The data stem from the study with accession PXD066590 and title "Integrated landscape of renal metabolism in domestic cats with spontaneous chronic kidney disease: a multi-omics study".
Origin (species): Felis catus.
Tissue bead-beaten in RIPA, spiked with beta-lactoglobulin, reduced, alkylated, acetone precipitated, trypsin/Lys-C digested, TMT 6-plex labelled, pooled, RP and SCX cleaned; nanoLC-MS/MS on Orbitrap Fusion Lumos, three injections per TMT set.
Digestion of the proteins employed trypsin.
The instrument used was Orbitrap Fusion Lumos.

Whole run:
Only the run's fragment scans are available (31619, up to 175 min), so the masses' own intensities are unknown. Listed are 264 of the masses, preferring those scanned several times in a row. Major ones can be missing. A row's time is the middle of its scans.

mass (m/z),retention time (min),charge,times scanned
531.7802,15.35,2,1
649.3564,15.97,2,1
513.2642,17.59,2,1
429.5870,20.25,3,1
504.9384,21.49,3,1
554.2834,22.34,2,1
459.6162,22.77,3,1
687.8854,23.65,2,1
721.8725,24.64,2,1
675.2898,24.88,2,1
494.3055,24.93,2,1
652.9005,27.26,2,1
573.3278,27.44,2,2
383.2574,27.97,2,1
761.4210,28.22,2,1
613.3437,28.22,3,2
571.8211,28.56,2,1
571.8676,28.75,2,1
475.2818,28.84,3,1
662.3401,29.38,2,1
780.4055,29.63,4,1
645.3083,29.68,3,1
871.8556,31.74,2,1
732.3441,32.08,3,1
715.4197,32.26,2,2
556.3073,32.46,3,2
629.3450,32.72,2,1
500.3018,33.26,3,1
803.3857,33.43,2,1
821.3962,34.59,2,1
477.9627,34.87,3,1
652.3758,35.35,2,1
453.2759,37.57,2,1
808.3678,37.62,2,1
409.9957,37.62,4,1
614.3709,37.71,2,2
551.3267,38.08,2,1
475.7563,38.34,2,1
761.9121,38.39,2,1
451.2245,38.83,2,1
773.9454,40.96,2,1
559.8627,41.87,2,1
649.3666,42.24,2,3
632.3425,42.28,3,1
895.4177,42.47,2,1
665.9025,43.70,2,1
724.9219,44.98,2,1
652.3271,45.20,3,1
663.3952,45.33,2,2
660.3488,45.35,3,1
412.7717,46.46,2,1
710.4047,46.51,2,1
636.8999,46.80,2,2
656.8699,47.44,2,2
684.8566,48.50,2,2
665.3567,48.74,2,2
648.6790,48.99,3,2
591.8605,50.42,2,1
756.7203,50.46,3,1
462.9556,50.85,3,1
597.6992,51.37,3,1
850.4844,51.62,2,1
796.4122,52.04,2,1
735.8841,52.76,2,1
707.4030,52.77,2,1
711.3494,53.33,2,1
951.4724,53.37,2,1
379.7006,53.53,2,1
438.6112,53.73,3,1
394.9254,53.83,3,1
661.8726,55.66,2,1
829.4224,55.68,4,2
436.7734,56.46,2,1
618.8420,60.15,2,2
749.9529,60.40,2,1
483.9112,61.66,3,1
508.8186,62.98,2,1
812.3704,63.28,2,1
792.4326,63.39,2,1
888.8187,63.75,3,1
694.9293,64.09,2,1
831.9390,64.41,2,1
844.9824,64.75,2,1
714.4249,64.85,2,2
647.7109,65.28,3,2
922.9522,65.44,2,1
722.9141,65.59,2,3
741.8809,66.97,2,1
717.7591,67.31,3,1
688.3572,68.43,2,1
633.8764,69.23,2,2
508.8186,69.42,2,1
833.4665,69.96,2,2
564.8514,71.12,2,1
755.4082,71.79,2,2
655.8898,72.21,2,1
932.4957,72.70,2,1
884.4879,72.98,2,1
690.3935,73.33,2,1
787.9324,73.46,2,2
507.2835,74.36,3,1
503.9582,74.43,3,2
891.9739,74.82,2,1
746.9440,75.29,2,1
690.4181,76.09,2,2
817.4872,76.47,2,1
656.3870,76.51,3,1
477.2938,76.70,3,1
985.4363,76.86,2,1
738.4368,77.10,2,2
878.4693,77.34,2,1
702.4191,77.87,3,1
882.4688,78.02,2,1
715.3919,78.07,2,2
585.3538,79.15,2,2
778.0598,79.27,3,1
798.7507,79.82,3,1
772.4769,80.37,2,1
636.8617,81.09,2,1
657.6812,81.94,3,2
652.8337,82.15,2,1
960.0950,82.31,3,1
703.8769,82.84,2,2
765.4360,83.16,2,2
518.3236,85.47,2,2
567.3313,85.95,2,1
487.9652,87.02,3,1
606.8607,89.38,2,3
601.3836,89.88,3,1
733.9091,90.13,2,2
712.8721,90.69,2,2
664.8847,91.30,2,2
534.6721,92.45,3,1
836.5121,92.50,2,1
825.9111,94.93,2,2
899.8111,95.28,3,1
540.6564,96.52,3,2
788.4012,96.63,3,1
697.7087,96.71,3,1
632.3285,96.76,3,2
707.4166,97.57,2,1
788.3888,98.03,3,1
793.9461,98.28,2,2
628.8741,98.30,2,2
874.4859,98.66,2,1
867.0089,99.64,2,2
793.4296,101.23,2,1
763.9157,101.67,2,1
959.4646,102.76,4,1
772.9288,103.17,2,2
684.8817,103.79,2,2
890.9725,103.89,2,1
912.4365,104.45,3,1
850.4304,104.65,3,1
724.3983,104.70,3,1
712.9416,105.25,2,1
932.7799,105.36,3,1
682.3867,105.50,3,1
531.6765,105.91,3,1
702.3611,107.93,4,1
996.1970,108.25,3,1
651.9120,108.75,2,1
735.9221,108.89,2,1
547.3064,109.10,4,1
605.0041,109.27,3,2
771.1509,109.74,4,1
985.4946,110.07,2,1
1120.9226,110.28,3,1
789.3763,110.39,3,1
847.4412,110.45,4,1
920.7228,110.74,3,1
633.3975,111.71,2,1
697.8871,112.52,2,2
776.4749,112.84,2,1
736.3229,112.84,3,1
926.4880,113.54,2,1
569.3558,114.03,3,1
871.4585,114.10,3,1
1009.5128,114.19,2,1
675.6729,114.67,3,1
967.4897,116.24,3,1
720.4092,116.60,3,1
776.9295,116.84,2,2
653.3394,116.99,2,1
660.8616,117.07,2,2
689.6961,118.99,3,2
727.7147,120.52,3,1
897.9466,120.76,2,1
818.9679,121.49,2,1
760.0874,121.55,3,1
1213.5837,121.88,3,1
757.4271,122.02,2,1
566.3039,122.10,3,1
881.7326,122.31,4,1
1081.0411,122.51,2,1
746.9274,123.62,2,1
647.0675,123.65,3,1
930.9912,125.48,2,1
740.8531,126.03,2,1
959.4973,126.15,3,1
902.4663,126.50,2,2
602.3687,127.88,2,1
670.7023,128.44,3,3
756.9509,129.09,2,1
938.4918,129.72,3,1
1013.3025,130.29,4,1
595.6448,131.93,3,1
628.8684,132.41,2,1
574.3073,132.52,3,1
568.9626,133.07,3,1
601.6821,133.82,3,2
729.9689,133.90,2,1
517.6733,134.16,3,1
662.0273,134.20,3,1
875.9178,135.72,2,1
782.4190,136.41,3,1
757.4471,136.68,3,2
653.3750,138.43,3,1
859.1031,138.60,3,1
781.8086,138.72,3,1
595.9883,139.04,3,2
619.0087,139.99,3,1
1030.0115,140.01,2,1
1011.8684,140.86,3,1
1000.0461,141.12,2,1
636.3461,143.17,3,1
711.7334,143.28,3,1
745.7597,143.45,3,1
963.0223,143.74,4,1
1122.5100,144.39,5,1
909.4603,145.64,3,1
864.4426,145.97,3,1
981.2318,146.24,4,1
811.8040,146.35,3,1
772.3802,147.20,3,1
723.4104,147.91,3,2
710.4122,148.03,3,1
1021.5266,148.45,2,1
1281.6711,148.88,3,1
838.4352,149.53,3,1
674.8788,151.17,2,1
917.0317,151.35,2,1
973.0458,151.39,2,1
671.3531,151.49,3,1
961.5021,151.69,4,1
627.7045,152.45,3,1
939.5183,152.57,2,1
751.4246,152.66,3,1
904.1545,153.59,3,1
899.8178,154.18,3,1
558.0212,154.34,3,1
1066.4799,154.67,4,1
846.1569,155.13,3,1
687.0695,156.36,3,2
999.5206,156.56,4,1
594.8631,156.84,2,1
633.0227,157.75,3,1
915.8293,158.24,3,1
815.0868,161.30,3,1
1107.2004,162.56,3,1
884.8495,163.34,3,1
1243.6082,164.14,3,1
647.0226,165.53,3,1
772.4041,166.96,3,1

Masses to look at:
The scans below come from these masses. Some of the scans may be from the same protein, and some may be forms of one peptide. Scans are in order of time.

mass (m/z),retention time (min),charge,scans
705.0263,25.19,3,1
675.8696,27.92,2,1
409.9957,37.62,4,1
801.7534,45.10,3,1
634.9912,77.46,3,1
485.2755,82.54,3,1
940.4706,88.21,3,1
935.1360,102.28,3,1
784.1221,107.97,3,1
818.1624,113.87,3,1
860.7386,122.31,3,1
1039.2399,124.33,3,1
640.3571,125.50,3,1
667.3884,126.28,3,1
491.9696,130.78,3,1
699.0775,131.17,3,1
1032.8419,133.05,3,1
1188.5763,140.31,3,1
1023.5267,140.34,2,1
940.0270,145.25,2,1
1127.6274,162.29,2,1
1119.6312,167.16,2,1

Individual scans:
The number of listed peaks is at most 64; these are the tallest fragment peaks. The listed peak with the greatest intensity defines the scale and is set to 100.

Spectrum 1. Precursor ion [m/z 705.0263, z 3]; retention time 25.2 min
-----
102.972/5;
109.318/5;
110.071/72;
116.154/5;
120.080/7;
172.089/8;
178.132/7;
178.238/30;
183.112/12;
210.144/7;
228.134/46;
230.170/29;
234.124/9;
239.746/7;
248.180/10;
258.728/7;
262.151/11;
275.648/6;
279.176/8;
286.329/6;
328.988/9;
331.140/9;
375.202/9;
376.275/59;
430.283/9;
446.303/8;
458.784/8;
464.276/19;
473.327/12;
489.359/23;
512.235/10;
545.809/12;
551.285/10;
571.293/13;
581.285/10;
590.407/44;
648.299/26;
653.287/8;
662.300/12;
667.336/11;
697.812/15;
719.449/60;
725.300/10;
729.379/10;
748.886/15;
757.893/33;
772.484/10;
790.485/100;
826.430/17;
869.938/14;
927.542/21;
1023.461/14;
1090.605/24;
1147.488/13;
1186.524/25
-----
Matched peaks: y1 at 376.275, y2 at 489.359, y3 at 590.407, y4 at 719.449, y5 at 790.485, y6 at 927.542, y6(2+) at 464.276, y7 at 1090.605, y7(2+) at 545.809, y10(2+) at 729.379, y11(2+) at 757.893, y13(2+) at 869.938, b2 at 228.134, b3 at 375.202, b9 at 1023.461, b9(2+) at 512.235, b10 at 1186.524, b11(2+) at 662.300, b12(2+) at 697.812, y11-H2O(2+) at 748.886, b5-H2O at 581.285, b11-H2O(2+) at 653.287, Imm-H at 110.071, Imm-F at 120.080, cleaved tag at 230.170
Assignment: LNFSHGTHEYHAETIK[TMT6plex] (99%)

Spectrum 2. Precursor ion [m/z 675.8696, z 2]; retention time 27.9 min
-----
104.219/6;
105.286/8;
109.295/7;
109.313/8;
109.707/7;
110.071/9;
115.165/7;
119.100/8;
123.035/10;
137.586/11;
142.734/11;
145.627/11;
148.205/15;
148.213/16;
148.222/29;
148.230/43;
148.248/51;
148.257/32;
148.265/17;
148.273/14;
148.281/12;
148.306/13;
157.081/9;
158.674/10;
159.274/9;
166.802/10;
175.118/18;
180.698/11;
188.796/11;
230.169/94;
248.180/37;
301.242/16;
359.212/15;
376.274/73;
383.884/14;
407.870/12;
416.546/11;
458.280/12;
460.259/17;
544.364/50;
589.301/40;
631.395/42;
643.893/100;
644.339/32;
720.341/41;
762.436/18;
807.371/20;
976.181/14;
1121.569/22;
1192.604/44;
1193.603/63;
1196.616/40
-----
Matched peaks: y1 at 376.274, y3 at 544.364, y4 at 631.395, y5 at 762.436, b1 at 359.212, b2 at 460.259, b3 at 589.301, b4 at 720.341, b5 at 807.371, cleaved tag at 230.169
Assignment: [TMT6plex]-ETEMSPAK[TMT6plex] (99%)

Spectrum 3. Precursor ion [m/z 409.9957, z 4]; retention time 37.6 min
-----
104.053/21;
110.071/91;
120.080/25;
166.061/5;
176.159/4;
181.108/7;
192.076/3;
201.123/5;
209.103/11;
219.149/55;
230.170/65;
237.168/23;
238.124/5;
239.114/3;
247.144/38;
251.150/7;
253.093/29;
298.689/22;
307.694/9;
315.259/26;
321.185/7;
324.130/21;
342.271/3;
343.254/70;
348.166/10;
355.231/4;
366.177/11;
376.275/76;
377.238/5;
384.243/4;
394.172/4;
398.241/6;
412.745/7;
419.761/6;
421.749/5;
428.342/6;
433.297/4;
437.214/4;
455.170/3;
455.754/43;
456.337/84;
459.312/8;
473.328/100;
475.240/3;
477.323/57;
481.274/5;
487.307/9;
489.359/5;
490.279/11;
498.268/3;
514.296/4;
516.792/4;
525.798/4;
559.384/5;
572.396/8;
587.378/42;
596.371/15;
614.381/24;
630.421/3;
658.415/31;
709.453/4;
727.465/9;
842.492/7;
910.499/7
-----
Matched peaks: y1 at 376.275, y2 at 477.323, y3 at 614.381, y3(2+) at 307.694, y4 at 727.465, y5 at 842.492, y5(2+) at 421.749, y6(2+) at 490.279, y7(2+) at 525.798, b1 at 343.254, b2 at 456.337, b3 at 587.378, b4 at 658.415, b5(2+) at 398.241, b6 at 910.499, b6(2+) at 455.754, y2-H2O at 459.312, y3-H2O at 596.371, y3-H2O(2+) at 298.689, y4-H2O at 709.453, y4-H2O(2+) at 355.231, y5-H2O(2+) at 412.745, y6-H2O(2+) at 481.274, y7-H2O(2+) at 516.792, a1 at 315.259, a2 at 428.342, a3 at 559.384, a4 at 630.421, int. AH-CO at 181.108, int. AH at 209.103, int. HT at 239.114, int. IH at 251.150, int. HD at 253.093, int. AHD at 324.130, int. HDI at 366.177, int. AHDI at 437.214, int. MAHD at 455.170, Imm-M at 104.053, Imm-H at 110.071, cleaved tag at 230.170
Assignment: [TMT6plex]-ILMAHDIHTK[TMT6plex] (99%)

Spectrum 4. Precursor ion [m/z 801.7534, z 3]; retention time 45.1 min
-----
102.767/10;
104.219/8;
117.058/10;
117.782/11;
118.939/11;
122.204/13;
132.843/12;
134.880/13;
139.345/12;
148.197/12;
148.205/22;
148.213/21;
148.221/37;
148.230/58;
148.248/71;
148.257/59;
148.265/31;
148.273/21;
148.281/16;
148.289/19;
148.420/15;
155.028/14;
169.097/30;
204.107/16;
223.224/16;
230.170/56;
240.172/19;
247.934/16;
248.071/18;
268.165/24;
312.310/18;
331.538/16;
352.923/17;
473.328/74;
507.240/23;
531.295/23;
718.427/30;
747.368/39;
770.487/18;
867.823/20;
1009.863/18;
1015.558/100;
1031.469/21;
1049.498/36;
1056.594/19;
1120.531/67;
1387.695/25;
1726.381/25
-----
Matched peaks: y2 at 473.328, y5 at 718.427, y8 at 1015.558, b3 at 531.295, b5 at 747.368, b9 at 1049.498, b10 at 1120.531, b13 at 1387.695, b9-H2O at 1031.469, int. PAV at 268.165, cleaved tag at 230.170
Assignment: [TMT6plex]-AETSEGSGTAPAVPEASASPK[TMT6plex] isolated at M+1 (90%)

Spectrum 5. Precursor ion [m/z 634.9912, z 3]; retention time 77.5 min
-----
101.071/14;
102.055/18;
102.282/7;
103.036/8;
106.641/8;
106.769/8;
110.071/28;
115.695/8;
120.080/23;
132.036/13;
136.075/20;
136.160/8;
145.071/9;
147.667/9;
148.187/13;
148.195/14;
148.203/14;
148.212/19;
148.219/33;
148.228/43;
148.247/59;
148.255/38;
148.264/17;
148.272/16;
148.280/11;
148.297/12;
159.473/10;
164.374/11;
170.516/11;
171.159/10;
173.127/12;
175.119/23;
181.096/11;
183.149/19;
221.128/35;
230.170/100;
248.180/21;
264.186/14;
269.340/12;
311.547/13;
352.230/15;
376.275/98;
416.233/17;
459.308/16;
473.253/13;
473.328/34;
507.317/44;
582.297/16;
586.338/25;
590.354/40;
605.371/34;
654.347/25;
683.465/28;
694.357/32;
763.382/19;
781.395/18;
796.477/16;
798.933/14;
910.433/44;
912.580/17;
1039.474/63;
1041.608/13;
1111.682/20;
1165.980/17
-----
Matched peaks: y1 at 376.275, y2 at 507.317, y3 at 654.347, b4 at 694.357, b5 at 781.395, b6 at 910.433, b7 at 1039.474, y3-CH4SO at 590.354, b5-H2O at 763.382, Imm-E at 102.055, Imm-Y at 136.075, cleaved tag at 230.170
Assignment: [TMT6plex]-YEATSEEPIM[Oxidation]MK[TMT6plex] (98%)

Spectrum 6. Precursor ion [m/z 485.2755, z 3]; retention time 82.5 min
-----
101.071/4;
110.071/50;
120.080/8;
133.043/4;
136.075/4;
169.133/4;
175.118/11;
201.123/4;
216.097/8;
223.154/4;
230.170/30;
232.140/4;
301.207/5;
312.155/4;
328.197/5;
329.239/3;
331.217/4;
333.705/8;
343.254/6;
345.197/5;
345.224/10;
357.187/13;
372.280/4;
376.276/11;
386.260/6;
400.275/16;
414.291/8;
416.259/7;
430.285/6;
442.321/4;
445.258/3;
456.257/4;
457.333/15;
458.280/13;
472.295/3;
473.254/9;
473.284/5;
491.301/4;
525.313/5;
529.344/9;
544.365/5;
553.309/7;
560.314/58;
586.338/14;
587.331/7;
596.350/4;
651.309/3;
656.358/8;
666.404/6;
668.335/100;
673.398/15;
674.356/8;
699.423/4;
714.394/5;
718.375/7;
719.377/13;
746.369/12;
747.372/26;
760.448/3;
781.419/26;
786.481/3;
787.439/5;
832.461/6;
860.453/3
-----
Matched peaks: y1 at 175.118, y2 at 232.140, y3 at 345.224, y4 at 473.284, y5 at 560.314, y6 at 673.398, y7 at 786.481, b3 at 357.187, b5 at 553.309, b6 at 668.335, b7 at 781.419, y3-NH3 at 328.197, y4-NH3 at 456.257, b6-NH3 at 651.309, a5 at 525.313, int. PVD at 312.155, Imm-Q at 101.071
Assignment: REAPVDLLSQIGR (99%)

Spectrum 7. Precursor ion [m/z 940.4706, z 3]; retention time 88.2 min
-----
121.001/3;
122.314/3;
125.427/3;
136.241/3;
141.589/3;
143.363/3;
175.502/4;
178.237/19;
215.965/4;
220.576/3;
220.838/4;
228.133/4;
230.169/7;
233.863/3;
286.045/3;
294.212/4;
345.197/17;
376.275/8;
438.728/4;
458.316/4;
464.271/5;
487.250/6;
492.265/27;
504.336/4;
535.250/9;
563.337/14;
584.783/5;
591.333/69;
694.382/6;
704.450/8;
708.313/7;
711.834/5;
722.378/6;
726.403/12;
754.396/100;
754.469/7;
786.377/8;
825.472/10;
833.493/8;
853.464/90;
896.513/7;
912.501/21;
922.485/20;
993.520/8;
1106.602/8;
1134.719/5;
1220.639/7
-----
Matched peaks: y1 at 376.275, y2 at 504.336, y4 at 704.450, y5 at 833.493, y6 at 993.520, y7 at 1106.602, y8 at 1220.639, b5 at 786.377, b8(2+) at 535.250, b9(2+) at 584.783, b11(2+) at 708.313, y10-NH3(2+) at 694.382, b5-CH4SO at 722.378, cleaved tag at 230.169
Assignment: [TMT6plex]-GQM[Oxidation]SHPGEVC[Carbamidomethyl]SALNLC[Carbamidomethyl]ESLQK[TMT6plex] (90%)

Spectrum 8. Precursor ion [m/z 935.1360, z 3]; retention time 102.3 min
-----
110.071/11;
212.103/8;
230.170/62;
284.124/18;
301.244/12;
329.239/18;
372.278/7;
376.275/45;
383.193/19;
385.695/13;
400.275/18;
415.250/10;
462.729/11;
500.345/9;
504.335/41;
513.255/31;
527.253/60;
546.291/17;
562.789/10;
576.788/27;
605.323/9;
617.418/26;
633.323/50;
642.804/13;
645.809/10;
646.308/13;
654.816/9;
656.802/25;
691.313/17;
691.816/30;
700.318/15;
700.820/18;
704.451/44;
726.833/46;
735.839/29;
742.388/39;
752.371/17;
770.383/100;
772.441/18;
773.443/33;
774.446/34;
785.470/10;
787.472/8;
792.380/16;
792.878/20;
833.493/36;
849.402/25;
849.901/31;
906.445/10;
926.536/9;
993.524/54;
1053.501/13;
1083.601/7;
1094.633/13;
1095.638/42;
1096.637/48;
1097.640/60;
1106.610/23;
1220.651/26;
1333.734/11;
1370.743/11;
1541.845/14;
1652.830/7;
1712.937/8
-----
Relative to scan 7, the neutral mass is about 16.00 Da lighter. The peaks in common include scan 7's y1, y2, y4, y5, y6, y7 and y8. Moved by the same mass, divided by the ion's charge: that scan's b5 to 770.383, b8(2+) to 527.253, b9(2+) to 576.788, b11(2+) to 700.318.
Matched peaks: y1 at 376.275, y2 at 504.335, y3 at 617.418, y4 at 704.451, y5 at 833.493, y6 at 993.524, y7 at 1106.610, y8 at 1220.651, y9 at 1333.734, b2 at 415.250, b3 at 546.291, b4 at 633.323, b5 at 770.383, b5(2+) at 385.695, b7(2+) at 462.729, b8 at 1053.501, b8(2+) at 527.253, b9(2+) at 576.788, b10(2+) at 656.802, b11(2+) at 700.318, b12(2+) at 735.839, b13(2+) at 792.380, b14(2+) at 849.402, b5-H2O at 752.371, b7-H2O at 906.445, b11-H2O(2+) at 691.313, b12-H2O(2+) at 726.833, a5 at 742.388, int. PGE at 284.124, int. PGEV at 383.193, Imm-H at 110.071, cleaved tag at 230.170, b11(2+) 13C at 700.820, b13(2+) 13C at 792.878, b14(2+) 13C at 849.901
Assignment: [TMT6plex]-GQMSHPGEVC[Carbamidomethyl]SALNLC[Carbamidomethyl]ESLQK[TMT6plex] (99%)

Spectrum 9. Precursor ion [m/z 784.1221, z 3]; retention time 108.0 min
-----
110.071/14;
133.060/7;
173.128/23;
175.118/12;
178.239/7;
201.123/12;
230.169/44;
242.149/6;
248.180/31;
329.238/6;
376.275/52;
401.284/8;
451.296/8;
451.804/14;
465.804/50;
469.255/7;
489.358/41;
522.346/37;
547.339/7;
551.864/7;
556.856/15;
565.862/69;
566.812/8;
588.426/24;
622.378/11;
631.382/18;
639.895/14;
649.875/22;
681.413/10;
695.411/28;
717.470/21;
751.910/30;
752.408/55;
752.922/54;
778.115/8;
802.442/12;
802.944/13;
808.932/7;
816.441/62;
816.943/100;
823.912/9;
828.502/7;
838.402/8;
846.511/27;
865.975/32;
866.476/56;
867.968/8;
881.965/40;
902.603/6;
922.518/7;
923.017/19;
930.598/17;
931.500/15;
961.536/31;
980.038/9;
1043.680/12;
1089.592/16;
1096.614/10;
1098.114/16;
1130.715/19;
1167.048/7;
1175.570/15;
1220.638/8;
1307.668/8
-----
Matched peaks: y1 at 376.275, y2 at 489.358, y3 at 588.426, y4 at 717.470, y5 at 846.511, y6 at 961.536, y7 at 1089.592, y8 at 1220.638, y9 at 1307.668, b3(2+) at 401.284, b4 at 930.598, b4(2+) at 465.804, b5 at 1043.680, b5(2+) at 522.346, b6 at 1130.715, b6(2+) at 565.862, b7(2+) at 631.382, b8(2+) at 695.411, b9(2+) at 752.922, b11(2+) at 881.965, b12(2+) at 931.500, y5-H2O at 828.502, b6-H2O(2+) at 556.856, b7-H2O(2+) at 622.378, b10-NH3(2+) at 808.932, a4 at 902.603, precursor-H2O(3+) at 778.115, int. LS-CO at 173.128, int. LS at 201.123, cleaved tag at 230.169
Assignment: [TMT6plex]-K[TMT6plex]LTELSMQDEEVIK[TMT6plex] (99%)

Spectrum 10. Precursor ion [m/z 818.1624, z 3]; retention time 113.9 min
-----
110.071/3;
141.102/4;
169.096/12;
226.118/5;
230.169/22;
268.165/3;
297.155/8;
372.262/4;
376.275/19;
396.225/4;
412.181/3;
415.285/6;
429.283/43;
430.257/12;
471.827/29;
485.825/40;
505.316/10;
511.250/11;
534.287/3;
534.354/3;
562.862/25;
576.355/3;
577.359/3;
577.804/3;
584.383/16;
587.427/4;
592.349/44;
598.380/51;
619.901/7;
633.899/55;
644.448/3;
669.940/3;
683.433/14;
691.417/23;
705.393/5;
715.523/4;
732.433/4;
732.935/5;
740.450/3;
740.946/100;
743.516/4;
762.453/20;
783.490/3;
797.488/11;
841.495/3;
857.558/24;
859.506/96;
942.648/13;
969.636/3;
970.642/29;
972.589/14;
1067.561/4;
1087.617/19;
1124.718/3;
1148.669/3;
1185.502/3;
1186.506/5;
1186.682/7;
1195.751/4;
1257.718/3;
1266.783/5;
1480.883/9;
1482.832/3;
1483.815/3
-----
Matched peaks: y1 at 376.275, y2 at 505.316, y3 at 592.349, y4 at 691.417, y5 at 762.453, y6 at 859.506, y6(2+) at 430.257, y7 at 972.589, y8 at 1087.617, y9 at 1186.682, y10 at 1257.718, y13 at 1482.832, b1 at 587.427, b2 at 644.448, b3 at 743.516, b3(2+) at 372.262, b4 at 857.558, b4(2+) at 429.283, b5 at 970.642, b5(2+) at 485.825, b6(2+) at 534.354, b7 at 1124.718, b7(2+) at 562.862, b8 at 1195.751, b8(2+) at 598.380, b9 at 1266.783, b9(2+) at 633.899, b10(2+) at 683.433, b11 at 1480.883, b11(2+) at 740.946, b12(2+) at 797.488, y6-H2O at 841.495, b11-NH3(2+) at 732.433, a3 at 715.523, a5 at 942.648, int. PA-CO at 141.102, int. PA at 169.096, int. PGA at 226.118, int. LPG at 268.165, int. PGAA at 297.155, int. PGAAV at 396.225, int. PGAAVD at 511.250, cleaved tag at 230.169, b11-NH3(2+) 13C at 732.935
Assignment: [TMT6plex]-K[TMT6plex]GVNLPGAAVDLPAVSEK[TMT6plex] (99%)

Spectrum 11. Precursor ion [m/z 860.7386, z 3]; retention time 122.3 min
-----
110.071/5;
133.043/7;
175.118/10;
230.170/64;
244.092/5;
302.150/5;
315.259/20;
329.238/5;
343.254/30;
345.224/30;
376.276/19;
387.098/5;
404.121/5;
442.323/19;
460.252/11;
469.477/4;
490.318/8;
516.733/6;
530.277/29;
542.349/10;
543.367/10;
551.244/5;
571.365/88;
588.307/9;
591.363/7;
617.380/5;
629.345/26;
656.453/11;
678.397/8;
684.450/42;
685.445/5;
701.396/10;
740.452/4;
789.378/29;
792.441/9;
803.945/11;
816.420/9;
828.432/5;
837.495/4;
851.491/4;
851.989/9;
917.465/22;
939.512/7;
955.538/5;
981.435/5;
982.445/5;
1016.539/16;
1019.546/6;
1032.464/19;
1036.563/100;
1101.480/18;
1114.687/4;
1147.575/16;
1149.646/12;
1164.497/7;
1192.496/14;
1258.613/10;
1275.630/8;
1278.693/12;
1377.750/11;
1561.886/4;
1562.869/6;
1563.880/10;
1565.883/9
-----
Matched peaks: y1 at 175.118, y3 at 345.224, y4 at 460.252, y5 at 588.307, y6 at 701.396, y7 at 816.420, y8 at 917.465, y9 at 1016.539, y10 at 1147.575, y11 at 1275.630, b4 at 530.277, b5 at 629.345, b6 at 789.378, b8 at 1032.464, b9 at 1192.496, y11-NH3 at 1258.613, a9 at 1164.497, int. C[Carbamidomethyl]QD at 404.121, Imm-C(cam) at 133.043, cleaved tag at 230.170
Assignment: [TMT6plex]-AGGDVC[Carbamidomethyl]QDC[Carbamidomethyl]IQMVTDIQN[Deamidated]AVR (99%)

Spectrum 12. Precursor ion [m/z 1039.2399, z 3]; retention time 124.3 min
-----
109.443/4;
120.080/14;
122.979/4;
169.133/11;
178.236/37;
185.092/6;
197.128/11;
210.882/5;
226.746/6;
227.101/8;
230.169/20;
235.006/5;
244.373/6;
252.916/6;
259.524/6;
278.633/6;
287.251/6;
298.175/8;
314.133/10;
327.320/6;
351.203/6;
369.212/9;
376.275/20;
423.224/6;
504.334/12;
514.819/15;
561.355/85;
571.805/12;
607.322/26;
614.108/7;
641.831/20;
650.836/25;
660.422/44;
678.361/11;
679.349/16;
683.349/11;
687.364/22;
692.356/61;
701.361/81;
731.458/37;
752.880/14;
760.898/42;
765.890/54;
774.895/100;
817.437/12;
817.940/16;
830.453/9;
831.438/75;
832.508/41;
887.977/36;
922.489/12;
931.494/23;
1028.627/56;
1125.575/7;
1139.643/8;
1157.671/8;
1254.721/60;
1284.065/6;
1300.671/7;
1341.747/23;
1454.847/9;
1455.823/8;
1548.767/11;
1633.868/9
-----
Matched peaks: y1 at 376.275, y2 at 504.334, y3 at 561.355, y4 at 660.422, y5 at 731.458, y6 at 832.508, y8 at 1028.627, y8(2+) at 514.819, y9 at 1157.671, y10 at 1254.721, y11 at 1341.747, y12 at 1454.847, b5 at 830.453, b9(2+) at 571.805, b10(2+) at 607.322, b11 at 1300.671, b11(2+) at 650.836, b12(2+) at 701.361, b13 at 1548.767, b13(2+) at 774.895, b14(2+) at 831.438, b15(2+) at 887.977, b16(2+) at 931.494, b9-NH3 at 1125.575, b11-H2O(2+) at 641.831, b12-H2O(2+) at 692.356, b13-H2O(2+) at 765.890, b16-H2O(2+) at 922.489, int. PV-CO at 169.133, int. PS at 185.092, int. PV at 197.128, int. PE at 227.101, int. ISP at 298.175, int. SPE at 314.133, int. PVTA at 369.212, int. PEPV at 423.224, Imm-F at 120.080, cleaved tag at 230.169
Assignment: [TMT6plex]-SLRDEGPSAASTFIISPEPVTAVGQK[TMT6plex] (99%)

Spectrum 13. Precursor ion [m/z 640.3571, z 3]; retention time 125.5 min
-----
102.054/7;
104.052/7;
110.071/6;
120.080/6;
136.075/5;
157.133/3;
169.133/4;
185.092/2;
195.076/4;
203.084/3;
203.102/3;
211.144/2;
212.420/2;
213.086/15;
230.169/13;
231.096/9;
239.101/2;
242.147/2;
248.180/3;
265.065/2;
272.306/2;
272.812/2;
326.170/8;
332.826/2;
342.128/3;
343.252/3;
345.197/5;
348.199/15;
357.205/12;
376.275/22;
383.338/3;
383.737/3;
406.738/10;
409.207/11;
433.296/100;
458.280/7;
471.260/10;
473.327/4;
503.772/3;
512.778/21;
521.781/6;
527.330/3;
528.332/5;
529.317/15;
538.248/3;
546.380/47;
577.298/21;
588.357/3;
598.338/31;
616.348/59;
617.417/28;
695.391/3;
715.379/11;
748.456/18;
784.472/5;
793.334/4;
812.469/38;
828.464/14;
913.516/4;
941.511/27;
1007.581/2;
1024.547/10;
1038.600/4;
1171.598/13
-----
Matched peaks: y1 at 376.275, y2 at 433.296, y3 at 546.380, y4 at 617.417, y5 at 748.456, b1 at 345.197, b2 at 458.280, b3 at 529.317, b4 at 616.348, b6 at 812.469, b7 at 941.511, b9 at 1171.598, b4-H2O at 598.338, b5-H2O at 695.391, b8-H2O at 1024.547, a4 at 588.357, a6 at 784.472, a7 at 913.516, int. SP at 185.092, int. MA at 203.084, int. ET-CO at 203.102, int. ET-H2O at 213.086, int. ET at 231.096, int. ALG at 242.147, int. PVE at 326.170, Imm-E at 102.054, Imm-M at 104.052, cleaved tag at 230.169
Assignment: [TMT6plex]-DLASPVETEMALGK[TMT6plex] (99%)

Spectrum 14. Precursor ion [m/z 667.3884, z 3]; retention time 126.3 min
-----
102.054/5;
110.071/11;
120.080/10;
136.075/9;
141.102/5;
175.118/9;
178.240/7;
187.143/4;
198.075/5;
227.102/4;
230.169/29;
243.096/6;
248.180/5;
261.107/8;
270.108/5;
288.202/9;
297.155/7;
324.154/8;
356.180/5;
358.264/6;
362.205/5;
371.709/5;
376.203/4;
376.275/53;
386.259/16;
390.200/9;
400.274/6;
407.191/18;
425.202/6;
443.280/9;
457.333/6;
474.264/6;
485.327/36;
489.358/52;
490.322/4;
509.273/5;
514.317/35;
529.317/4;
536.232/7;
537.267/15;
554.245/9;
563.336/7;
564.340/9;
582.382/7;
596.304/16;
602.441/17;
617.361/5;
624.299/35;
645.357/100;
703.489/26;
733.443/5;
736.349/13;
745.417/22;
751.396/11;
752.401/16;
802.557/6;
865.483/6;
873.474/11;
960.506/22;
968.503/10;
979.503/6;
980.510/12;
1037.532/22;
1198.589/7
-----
Matched peaks: y1 at 376.275, y2 at 489.358, y3 at 602.441, y4 at 703.489, y5 at 802.557, b2 at 443.280, b3 at 514.317, b4 at 645.357, b7 at 968.503, b9 at 1198.589, y1-H2O at 358.264, a4 at 617.361, int. PPE at 324.154, int. PPET at 425.202, int. PPETE at 554.245, Imm-E at 102.054, cleaved tag at 230.169
Assignment: [TMT6plex]-NVAMPPETEVTLIK[TMT6plex] (99%)

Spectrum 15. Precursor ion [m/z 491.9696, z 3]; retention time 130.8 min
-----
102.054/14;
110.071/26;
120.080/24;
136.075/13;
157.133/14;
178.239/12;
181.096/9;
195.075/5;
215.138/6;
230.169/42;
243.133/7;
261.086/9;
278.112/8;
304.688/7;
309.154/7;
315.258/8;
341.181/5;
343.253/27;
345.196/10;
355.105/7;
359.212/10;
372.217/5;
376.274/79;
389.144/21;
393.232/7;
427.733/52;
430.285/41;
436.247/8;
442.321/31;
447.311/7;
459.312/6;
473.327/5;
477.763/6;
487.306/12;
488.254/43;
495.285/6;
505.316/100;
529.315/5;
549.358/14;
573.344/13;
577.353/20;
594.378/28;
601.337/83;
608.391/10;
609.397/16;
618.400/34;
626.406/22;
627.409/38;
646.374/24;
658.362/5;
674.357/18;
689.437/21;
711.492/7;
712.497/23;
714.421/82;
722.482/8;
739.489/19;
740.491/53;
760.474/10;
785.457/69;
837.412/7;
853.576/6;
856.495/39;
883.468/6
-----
Matched peaks: y1 at 376.274, y2 at 505.316, y3 at 618.400, y4 at 689.437, y5 at 760.474, b1 at 359.212, b2 at 488.254, b3 at 601.337, b4 at 714.421, b5 at 785.457, b6 at 856.495, y2-H2O at 487.306, a3 at 573.344, int. EI-CO at 215.138, int. EI at 243.133, Imm-E at 102.054, cleaved tag at 230.169
Assignment: [TMT6plex]-Q[Deamidated]EILAALEK[TMT6plex] (99%)

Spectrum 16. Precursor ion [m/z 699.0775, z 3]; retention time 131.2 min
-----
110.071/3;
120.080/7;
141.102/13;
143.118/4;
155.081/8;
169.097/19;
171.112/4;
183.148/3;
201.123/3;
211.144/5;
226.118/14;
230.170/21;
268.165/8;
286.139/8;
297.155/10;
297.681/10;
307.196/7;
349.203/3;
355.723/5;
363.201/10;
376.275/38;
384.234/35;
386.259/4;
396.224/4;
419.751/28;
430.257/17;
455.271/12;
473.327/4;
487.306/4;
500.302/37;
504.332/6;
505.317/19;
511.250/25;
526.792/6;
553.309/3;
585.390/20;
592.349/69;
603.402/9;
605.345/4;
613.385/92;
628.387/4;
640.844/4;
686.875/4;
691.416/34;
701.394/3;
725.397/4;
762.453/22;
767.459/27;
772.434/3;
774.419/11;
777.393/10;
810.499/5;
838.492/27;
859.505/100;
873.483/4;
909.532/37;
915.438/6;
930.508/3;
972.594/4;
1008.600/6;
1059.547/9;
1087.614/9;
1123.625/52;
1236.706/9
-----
Relative to scan 10, the neutral mass is about 357.25 Da lighter. Shared peaks include that scan's y2, y3, y4, y5, y6, y6(2+), y7 and y8. Moved by the same mass: that scan's b3 to 386.259 (b2 here), b4 to 500.302 (b3 here), b5 to 613.385 (b4 here), b7 to 767.459 (b6 here), b8 to 838.492 (b7 here).
Matched peaks: y1 at 376.275, y2 at 505.317, y3 at 592.349, y4 at 691.416, y5 at 762.453, y6 at 859.505, y6(2+) at 430.257, y7 at 972.594, y8 at 1087.614, b2 at 386.259, b3 at 500.302, b4 at 613.385, b6 at 767.459, b7 at 838.492, b8 at 909.532, b9 at 1008.600, b10 at 1123.625, b11 at 1236.706, y2-H2O at 487.306, a4 at 585.390, a7 at 810.499, int. PA-CO at 141.102, int. AV-CO at 143.118, int. PG at 155.081, int. PA at 169.097, int. AV at 171.112, int. LP-CO at 183.148, int. LP at 211.144, int. PGA at 226.118, int. LPG at 268.165, int. AVD at 286.139, int. PGAA at 297.155, int. PGAAV at 396.224, int. PGAAVD at 511.250, cleaved tag at 230.170
Assignment: [TMT6plex]-GVNLPGAAVDLPAVSEK[TMT6plex] (99%)

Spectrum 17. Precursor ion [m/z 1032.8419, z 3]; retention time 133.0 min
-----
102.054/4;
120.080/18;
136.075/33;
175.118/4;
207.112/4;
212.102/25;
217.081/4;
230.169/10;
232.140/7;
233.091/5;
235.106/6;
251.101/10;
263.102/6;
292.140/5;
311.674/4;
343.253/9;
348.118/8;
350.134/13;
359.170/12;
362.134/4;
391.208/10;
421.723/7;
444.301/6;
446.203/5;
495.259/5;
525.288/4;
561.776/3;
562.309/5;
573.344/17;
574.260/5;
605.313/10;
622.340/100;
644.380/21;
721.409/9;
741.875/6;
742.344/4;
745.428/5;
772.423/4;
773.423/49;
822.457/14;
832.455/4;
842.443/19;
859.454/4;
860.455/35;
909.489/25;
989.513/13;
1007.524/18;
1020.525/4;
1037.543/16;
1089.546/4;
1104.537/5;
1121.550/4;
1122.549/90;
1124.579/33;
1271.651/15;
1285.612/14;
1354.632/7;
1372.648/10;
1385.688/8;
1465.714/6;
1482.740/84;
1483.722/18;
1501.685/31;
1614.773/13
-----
Matched peaks: y1 at 175.118, y2 at 232.140, y5 at 525.288, y6 at 622.340, y6(2+) at 311.674, y7 at 721.409, y8 at 822.457, y9 at 909.489, y10 at 1037.543, y11 at 1124.579, y12 at 1271.651, y13 at 1385.688, y14 at 1482.740, y14(2+) at 741.875, b1 at 343.253, b2 at 444.301, b3 at 573.344, b4 at 644.380, b5 at 773.423, b6 at 860.455, b7 at 1007.524, b8 at 1122.549, b9 at 1285.612, b10 at 1372.648, b11 at 1501.685, b12 at 1614.773, y6-NH3 at 605.313, y10-NH3 at 1020.525, y14-NH3 at 1465.714, b6-H2O at 842.443, b7-H2O at 989.513, b8-H2O at 1104.537, b10-H2O at 1354.632, a5 at 745.428, a6 at 832.455, int. SF-CO at 207.112, int. PN at 212.102, int. ES at 217.081, int. YS-H2O at 233.091, int. SF at 235.106, int. YS at 251.101, int. FD at 263.102, int. PGH at 292.140, int. SFD at 350.134, int. PNF at 359.170, int. VPGH at 391.208, int. PNFS at 446.203, int. PNFSQ at 574.260, Imm-E at 102.054, Imm-F at 120.080, Imm-Y at 136.075, cleaved tag at 230.169
Assignment: [TMT6plex]-LTEAESFDYSEIPNFSQSTVPGHVGR (99%)

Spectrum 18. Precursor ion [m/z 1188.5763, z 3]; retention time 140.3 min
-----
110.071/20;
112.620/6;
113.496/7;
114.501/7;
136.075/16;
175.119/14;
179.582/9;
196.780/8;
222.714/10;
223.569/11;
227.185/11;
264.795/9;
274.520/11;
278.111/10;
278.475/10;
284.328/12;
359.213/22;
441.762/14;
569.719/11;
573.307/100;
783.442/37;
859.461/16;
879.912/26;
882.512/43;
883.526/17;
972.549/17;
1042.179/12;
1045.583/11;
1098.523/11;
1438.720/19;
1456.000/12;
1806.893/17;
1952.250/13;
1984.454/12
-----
Matched peaks: y1 at 175.119, y8 at 859.461, y9 at 972.549, y13 at 1438.720, b1 at 359.213, b3 at 573.307, b5 at 783.442, b6 at 882.512, b7 at 1045.583, b13(2+) at 879.912, int. YN at 278.111, Imm-H at 110.071, Imm-Y at 136.075
Assignment: [TMT6plex]-EVDPLVYNMSHEDPGNVSYSEIGGLSEQIR (90%)

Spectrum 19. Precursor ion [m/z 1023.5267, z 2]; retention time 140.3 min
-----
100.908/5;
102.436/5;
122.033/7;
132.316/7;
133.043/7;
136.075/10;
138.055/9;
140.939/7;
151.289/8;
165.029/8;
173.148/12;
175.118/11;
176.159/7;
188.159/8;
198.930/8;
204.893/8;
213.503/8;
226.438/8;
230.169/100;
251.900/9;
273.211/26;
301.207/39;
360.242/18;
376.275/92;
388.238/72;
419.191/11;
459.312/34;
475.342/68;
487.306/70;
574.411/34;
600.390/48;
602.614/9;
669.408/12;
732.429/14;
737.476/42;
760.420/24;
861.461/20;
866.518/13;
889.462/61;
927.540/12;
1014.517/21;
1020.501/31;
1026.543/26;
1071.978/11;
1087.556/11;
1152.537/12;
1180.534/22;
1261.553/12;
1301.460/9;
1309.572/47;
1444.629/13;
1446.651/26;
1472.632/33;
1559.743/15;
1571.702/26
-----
Matched peaks: y1 at 376.275, y2 at 475.342, y3 at 574.411, y4 at 737.476, y5 at 866.518, y6 at 1026.543, y9 at 1446.651, y10 at 1559.743, b1 at 301.207, b2 at 388.238, b3 at 487.306, b4 at 600.390, b5 at 760.420, b6 at 889.462, b7 at 1020.501, b8 at 1180.534, b9 at 1309.572, b10 at 1472.632, b11 at 1571.702, a1 at 273.211, a2 at 360.242, a3 at 459.312, a5 at 732.429, a8 at 1152.537, precursor-H2O(2+) at 1014.517, Imm-C(cam) at 133.043, Imm-Y at 136.075, cleaved tag at 230.169
Assignment: [TMT6plex]-ASVLC[Carbamidomethyl]EMC[Carbamidomethyl]EYVVK[TMT6plex] (99%)

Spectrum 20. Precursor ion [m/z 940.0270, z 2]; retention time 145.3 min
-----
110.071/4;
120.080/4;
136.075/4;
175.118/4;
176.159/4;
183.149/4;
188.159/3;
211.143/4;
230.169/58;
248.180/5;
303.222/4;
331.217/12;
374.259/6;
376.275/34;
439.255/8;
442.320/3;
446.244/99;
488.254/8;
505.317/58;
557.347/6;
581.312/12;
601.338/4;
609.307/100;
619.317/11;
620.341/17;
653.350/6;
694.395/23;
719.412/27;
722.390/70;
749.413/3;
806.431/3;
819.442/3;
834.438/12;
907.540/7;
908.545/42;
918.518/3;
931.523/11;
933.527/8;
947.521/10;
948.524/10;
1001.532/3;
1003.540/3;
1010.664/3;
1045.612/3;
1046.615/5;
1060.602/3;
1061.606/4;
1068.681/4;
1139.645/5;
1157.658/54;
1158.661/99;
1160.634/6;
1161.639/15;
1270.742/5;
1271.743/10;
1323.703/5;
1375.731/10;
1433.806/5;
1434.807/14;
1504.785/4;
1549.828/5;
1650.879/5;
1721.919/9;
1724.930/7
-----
Matched peaks: y1 at 376.275, y2 at 505.317, y3 at 620.341, y4 at 719.412, y5 at 834.438, y6 at 947.521, y7 at 1060.602, y8 at 1157.658, y9 at 1270.742, y10 at 1433.806, b1 at 331.217, b2 at 446.244, b3 at 609.307, b4 at 722.390, b5 at 819.442, b7 at 1045.612, b8 at 1160.634, y8-H2O at 1139.645, a1 at 303.222, a3 at 581.312, a4 at 694.395, int. IP-CO at 183.149, int. IP at 211.143, int. PLLD at 439.255, int. PLLDVD at 653.350, Imm-Y at 136.075, cleaved tag at 230.169, y6 13C at 948.524, y7 13C at 1061.606
Assignment: [TMT6plex]-TDYIPLLDVDEK[TMT6plex] (99%)

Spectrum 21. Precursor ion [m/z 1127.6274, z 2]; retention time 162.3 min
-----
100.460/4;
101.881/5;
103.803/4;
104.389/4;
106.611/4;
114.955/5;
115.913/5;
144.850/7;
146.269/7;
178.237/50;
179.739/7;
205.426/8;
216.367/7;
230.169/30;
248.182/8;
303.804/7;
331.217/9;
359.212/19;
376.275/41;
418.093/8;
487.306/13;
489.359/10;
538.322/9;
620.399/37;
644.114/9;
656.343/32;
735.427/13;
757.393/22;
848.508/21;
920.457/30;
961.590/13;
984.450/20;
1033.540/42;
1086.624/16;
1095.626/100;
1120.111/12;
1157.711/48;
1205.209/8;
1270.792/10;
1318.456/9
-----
Matched peaks: y1 at 376.275, y2 at 489.359, y3 at 620.399, y4 at 735.427, y5 at 848.508, y6 at 961.590, y8 at 1157.711, y9 at 1270.792, b1 at 359.212, b6 at 984.450, b4-CH4SO at 656.343, b5-CH4SO at 757.393, b6-CH4SO at 920.457, b7-CH4SO at 1033.540, a1 at 331.217, precursor-CH4SO(2+) at 1095.626, int. PVILD at 538.322, cleaved tag at 230.169
Assignment: [TMT6plex]-EM[Oxidation]VDTYLPVILDMIK[TMT6plex] (99%)

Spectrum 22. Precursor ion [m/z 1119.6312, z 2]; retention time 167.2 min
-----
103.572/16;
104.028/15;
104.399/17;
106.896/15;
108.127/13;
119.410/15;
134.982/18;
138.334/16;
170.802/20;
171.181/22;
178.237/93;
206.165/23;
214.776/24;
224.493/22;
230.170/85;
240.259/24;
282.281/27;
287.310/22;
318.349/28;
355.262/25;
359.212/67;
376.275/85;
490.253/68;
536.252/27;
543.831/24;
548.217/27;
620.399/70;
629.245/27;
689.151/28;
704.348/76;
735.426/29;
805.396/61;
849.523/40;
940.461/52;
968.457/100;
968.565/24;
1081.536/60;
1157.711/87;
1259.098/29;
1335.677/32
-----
Relative to scan 21, the neutral mass is about 15.99 Da lighter. Shared peaks include that scan's b1, y1, y3, y4 and y8. Moved by the same mass: that scan's b6 to 968.457.
Matched peaks: y1 at 376.275, y3 at 620.399, y4 at 735.426, y8 at 1157.711, b1 at 359.212, b2 at 490.253, b4 at 704.348, b5 at 805.396, b6 at 968.457, b7 at 1081.536, a6 at 940.461, cleaved tag at 230.170
Assignment: [TMT6plex]-EMVDTYLPVILDMIK[TMT6plex] (99%)

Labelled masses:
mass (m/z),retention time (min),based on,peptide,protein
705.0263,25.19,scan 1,LNFSHGTHEYHAETIK[TMT6plex],PKM
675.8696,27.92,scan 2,[TMT6plex]-ETEMSPAK[TMT6plex],MAP4
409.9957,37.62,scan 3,[TMT6plex]-ILMAHDIHTK[TMT6plex],PTER
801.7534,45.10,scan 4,[TMT6plex]-AETSEGSGTAPAVPEASASPK[TMT6plex] isolated at M+1,MECP2
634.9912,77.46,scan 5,[TMT6plex]-YEATSEEPIM[Oxidation]MK[TMT6plex],PTER
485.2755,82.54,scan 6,REAPVDLLSQIGR,TMEM109
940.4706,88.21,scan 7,[TMT6plex]-GQM[Oxidation]SHPGEVC[Carbamidomethyl]SALNLC[Carbamidomethyl]ESLQK[TMT6plex],PSAP
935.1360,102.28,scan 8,[TMT6plex]-GQMSHPGEVC[Carbamidomethyl]SALNLC[Carbamidomethyl]ESLQK[TMT6plex],PSAP
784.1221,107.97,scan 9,[TMT6plex]-K[TMT6plex]LTELSMQDEEVIK[TMT6plex],TIMM10
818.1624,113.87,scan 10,[TMT6plex]-K[TMT6plex]GVNLPGAAVDLPAVSEK[TMT6plex],PKM
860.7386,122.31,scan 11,[TMT6plex]-AGGDVC[Carbamidomethyl]QDC[Carbamidomethyl]IQMVTDIQN[Deamidated]AVR,PSAP
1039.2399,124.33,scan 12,[TMT6plex]-SLRDEGPSAASTFIISPEPVTAVGQK[TMT6plex],MAP4
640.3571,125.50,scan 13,[TMT6plex]-DLASPVETEMALGK[TMT6plex],MAP4
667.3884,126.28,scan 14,[TMT6plex]-NVAMPPETEVTLIK[TMT6plex],MAP4
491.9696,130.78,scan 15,[TMT6plex]-Q[Deamidated]EILAALEK[TMT6plex],PSAP
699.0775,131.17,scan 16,[TMT6plex]-GVNLPGAAVDLPAVSEK[TMT6plex],PKM
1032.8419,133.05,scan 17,[TMT6plex]-LTEAESFDYSEIPNFSQSTVPGHVGR,PNP
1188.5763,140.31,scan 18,[TMT6plex]-EVDPLVYNMSHEDPGNVSYSEIGGLSEQIR,PSMC6
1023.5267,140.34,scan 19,[TMT6plex]-ASVLC[Carbamidomethyl]EMC[Carbamidomethyl]EYVVK[TMT6plex],PSAP
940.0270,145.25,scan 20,[TMT6plex]-TDYIPLLDVDEK[TMT6plex],MAP4
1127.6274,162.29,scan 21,[TMT6plex]-EM[Oxidation]VDTYLPVILDMIK[TMT6plex],PSAP
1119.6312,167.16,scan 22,[TMT6plex]-EMVDTYLPVILDMIK[TMT6plex],PSAP

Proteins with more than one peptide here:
- Scans 1, 10 and 16: 3 peptides of Pyruvate kinase PKM (PKM, P11979). These scans cover residues 74-89 and 207-224 of its 531 residues.
- Scans 2, 12, 13, 14 and 20: 5 peptides of Microtubule-associated protein (MAP4, A0ABI8AQL9). These scans cover residues 45-56, 258-265, 496-523 and 592-617 of its 1134 residues.
- Scans 3 and 5: 2 peptides of N-acetyltaurine hydrolase (PTER, A0ABI7YS32). These scans cover residues 59-70 and 308-317 of its 364 residues.
- Scans 7, 8, 11, 15, 19, 21 and 22: 5 peptides of Prosaposin (PSAP, A0ABI7YHN0). These scans cover residues 155-190, 240-260, 358-370 and 477-485 of its 571 residues.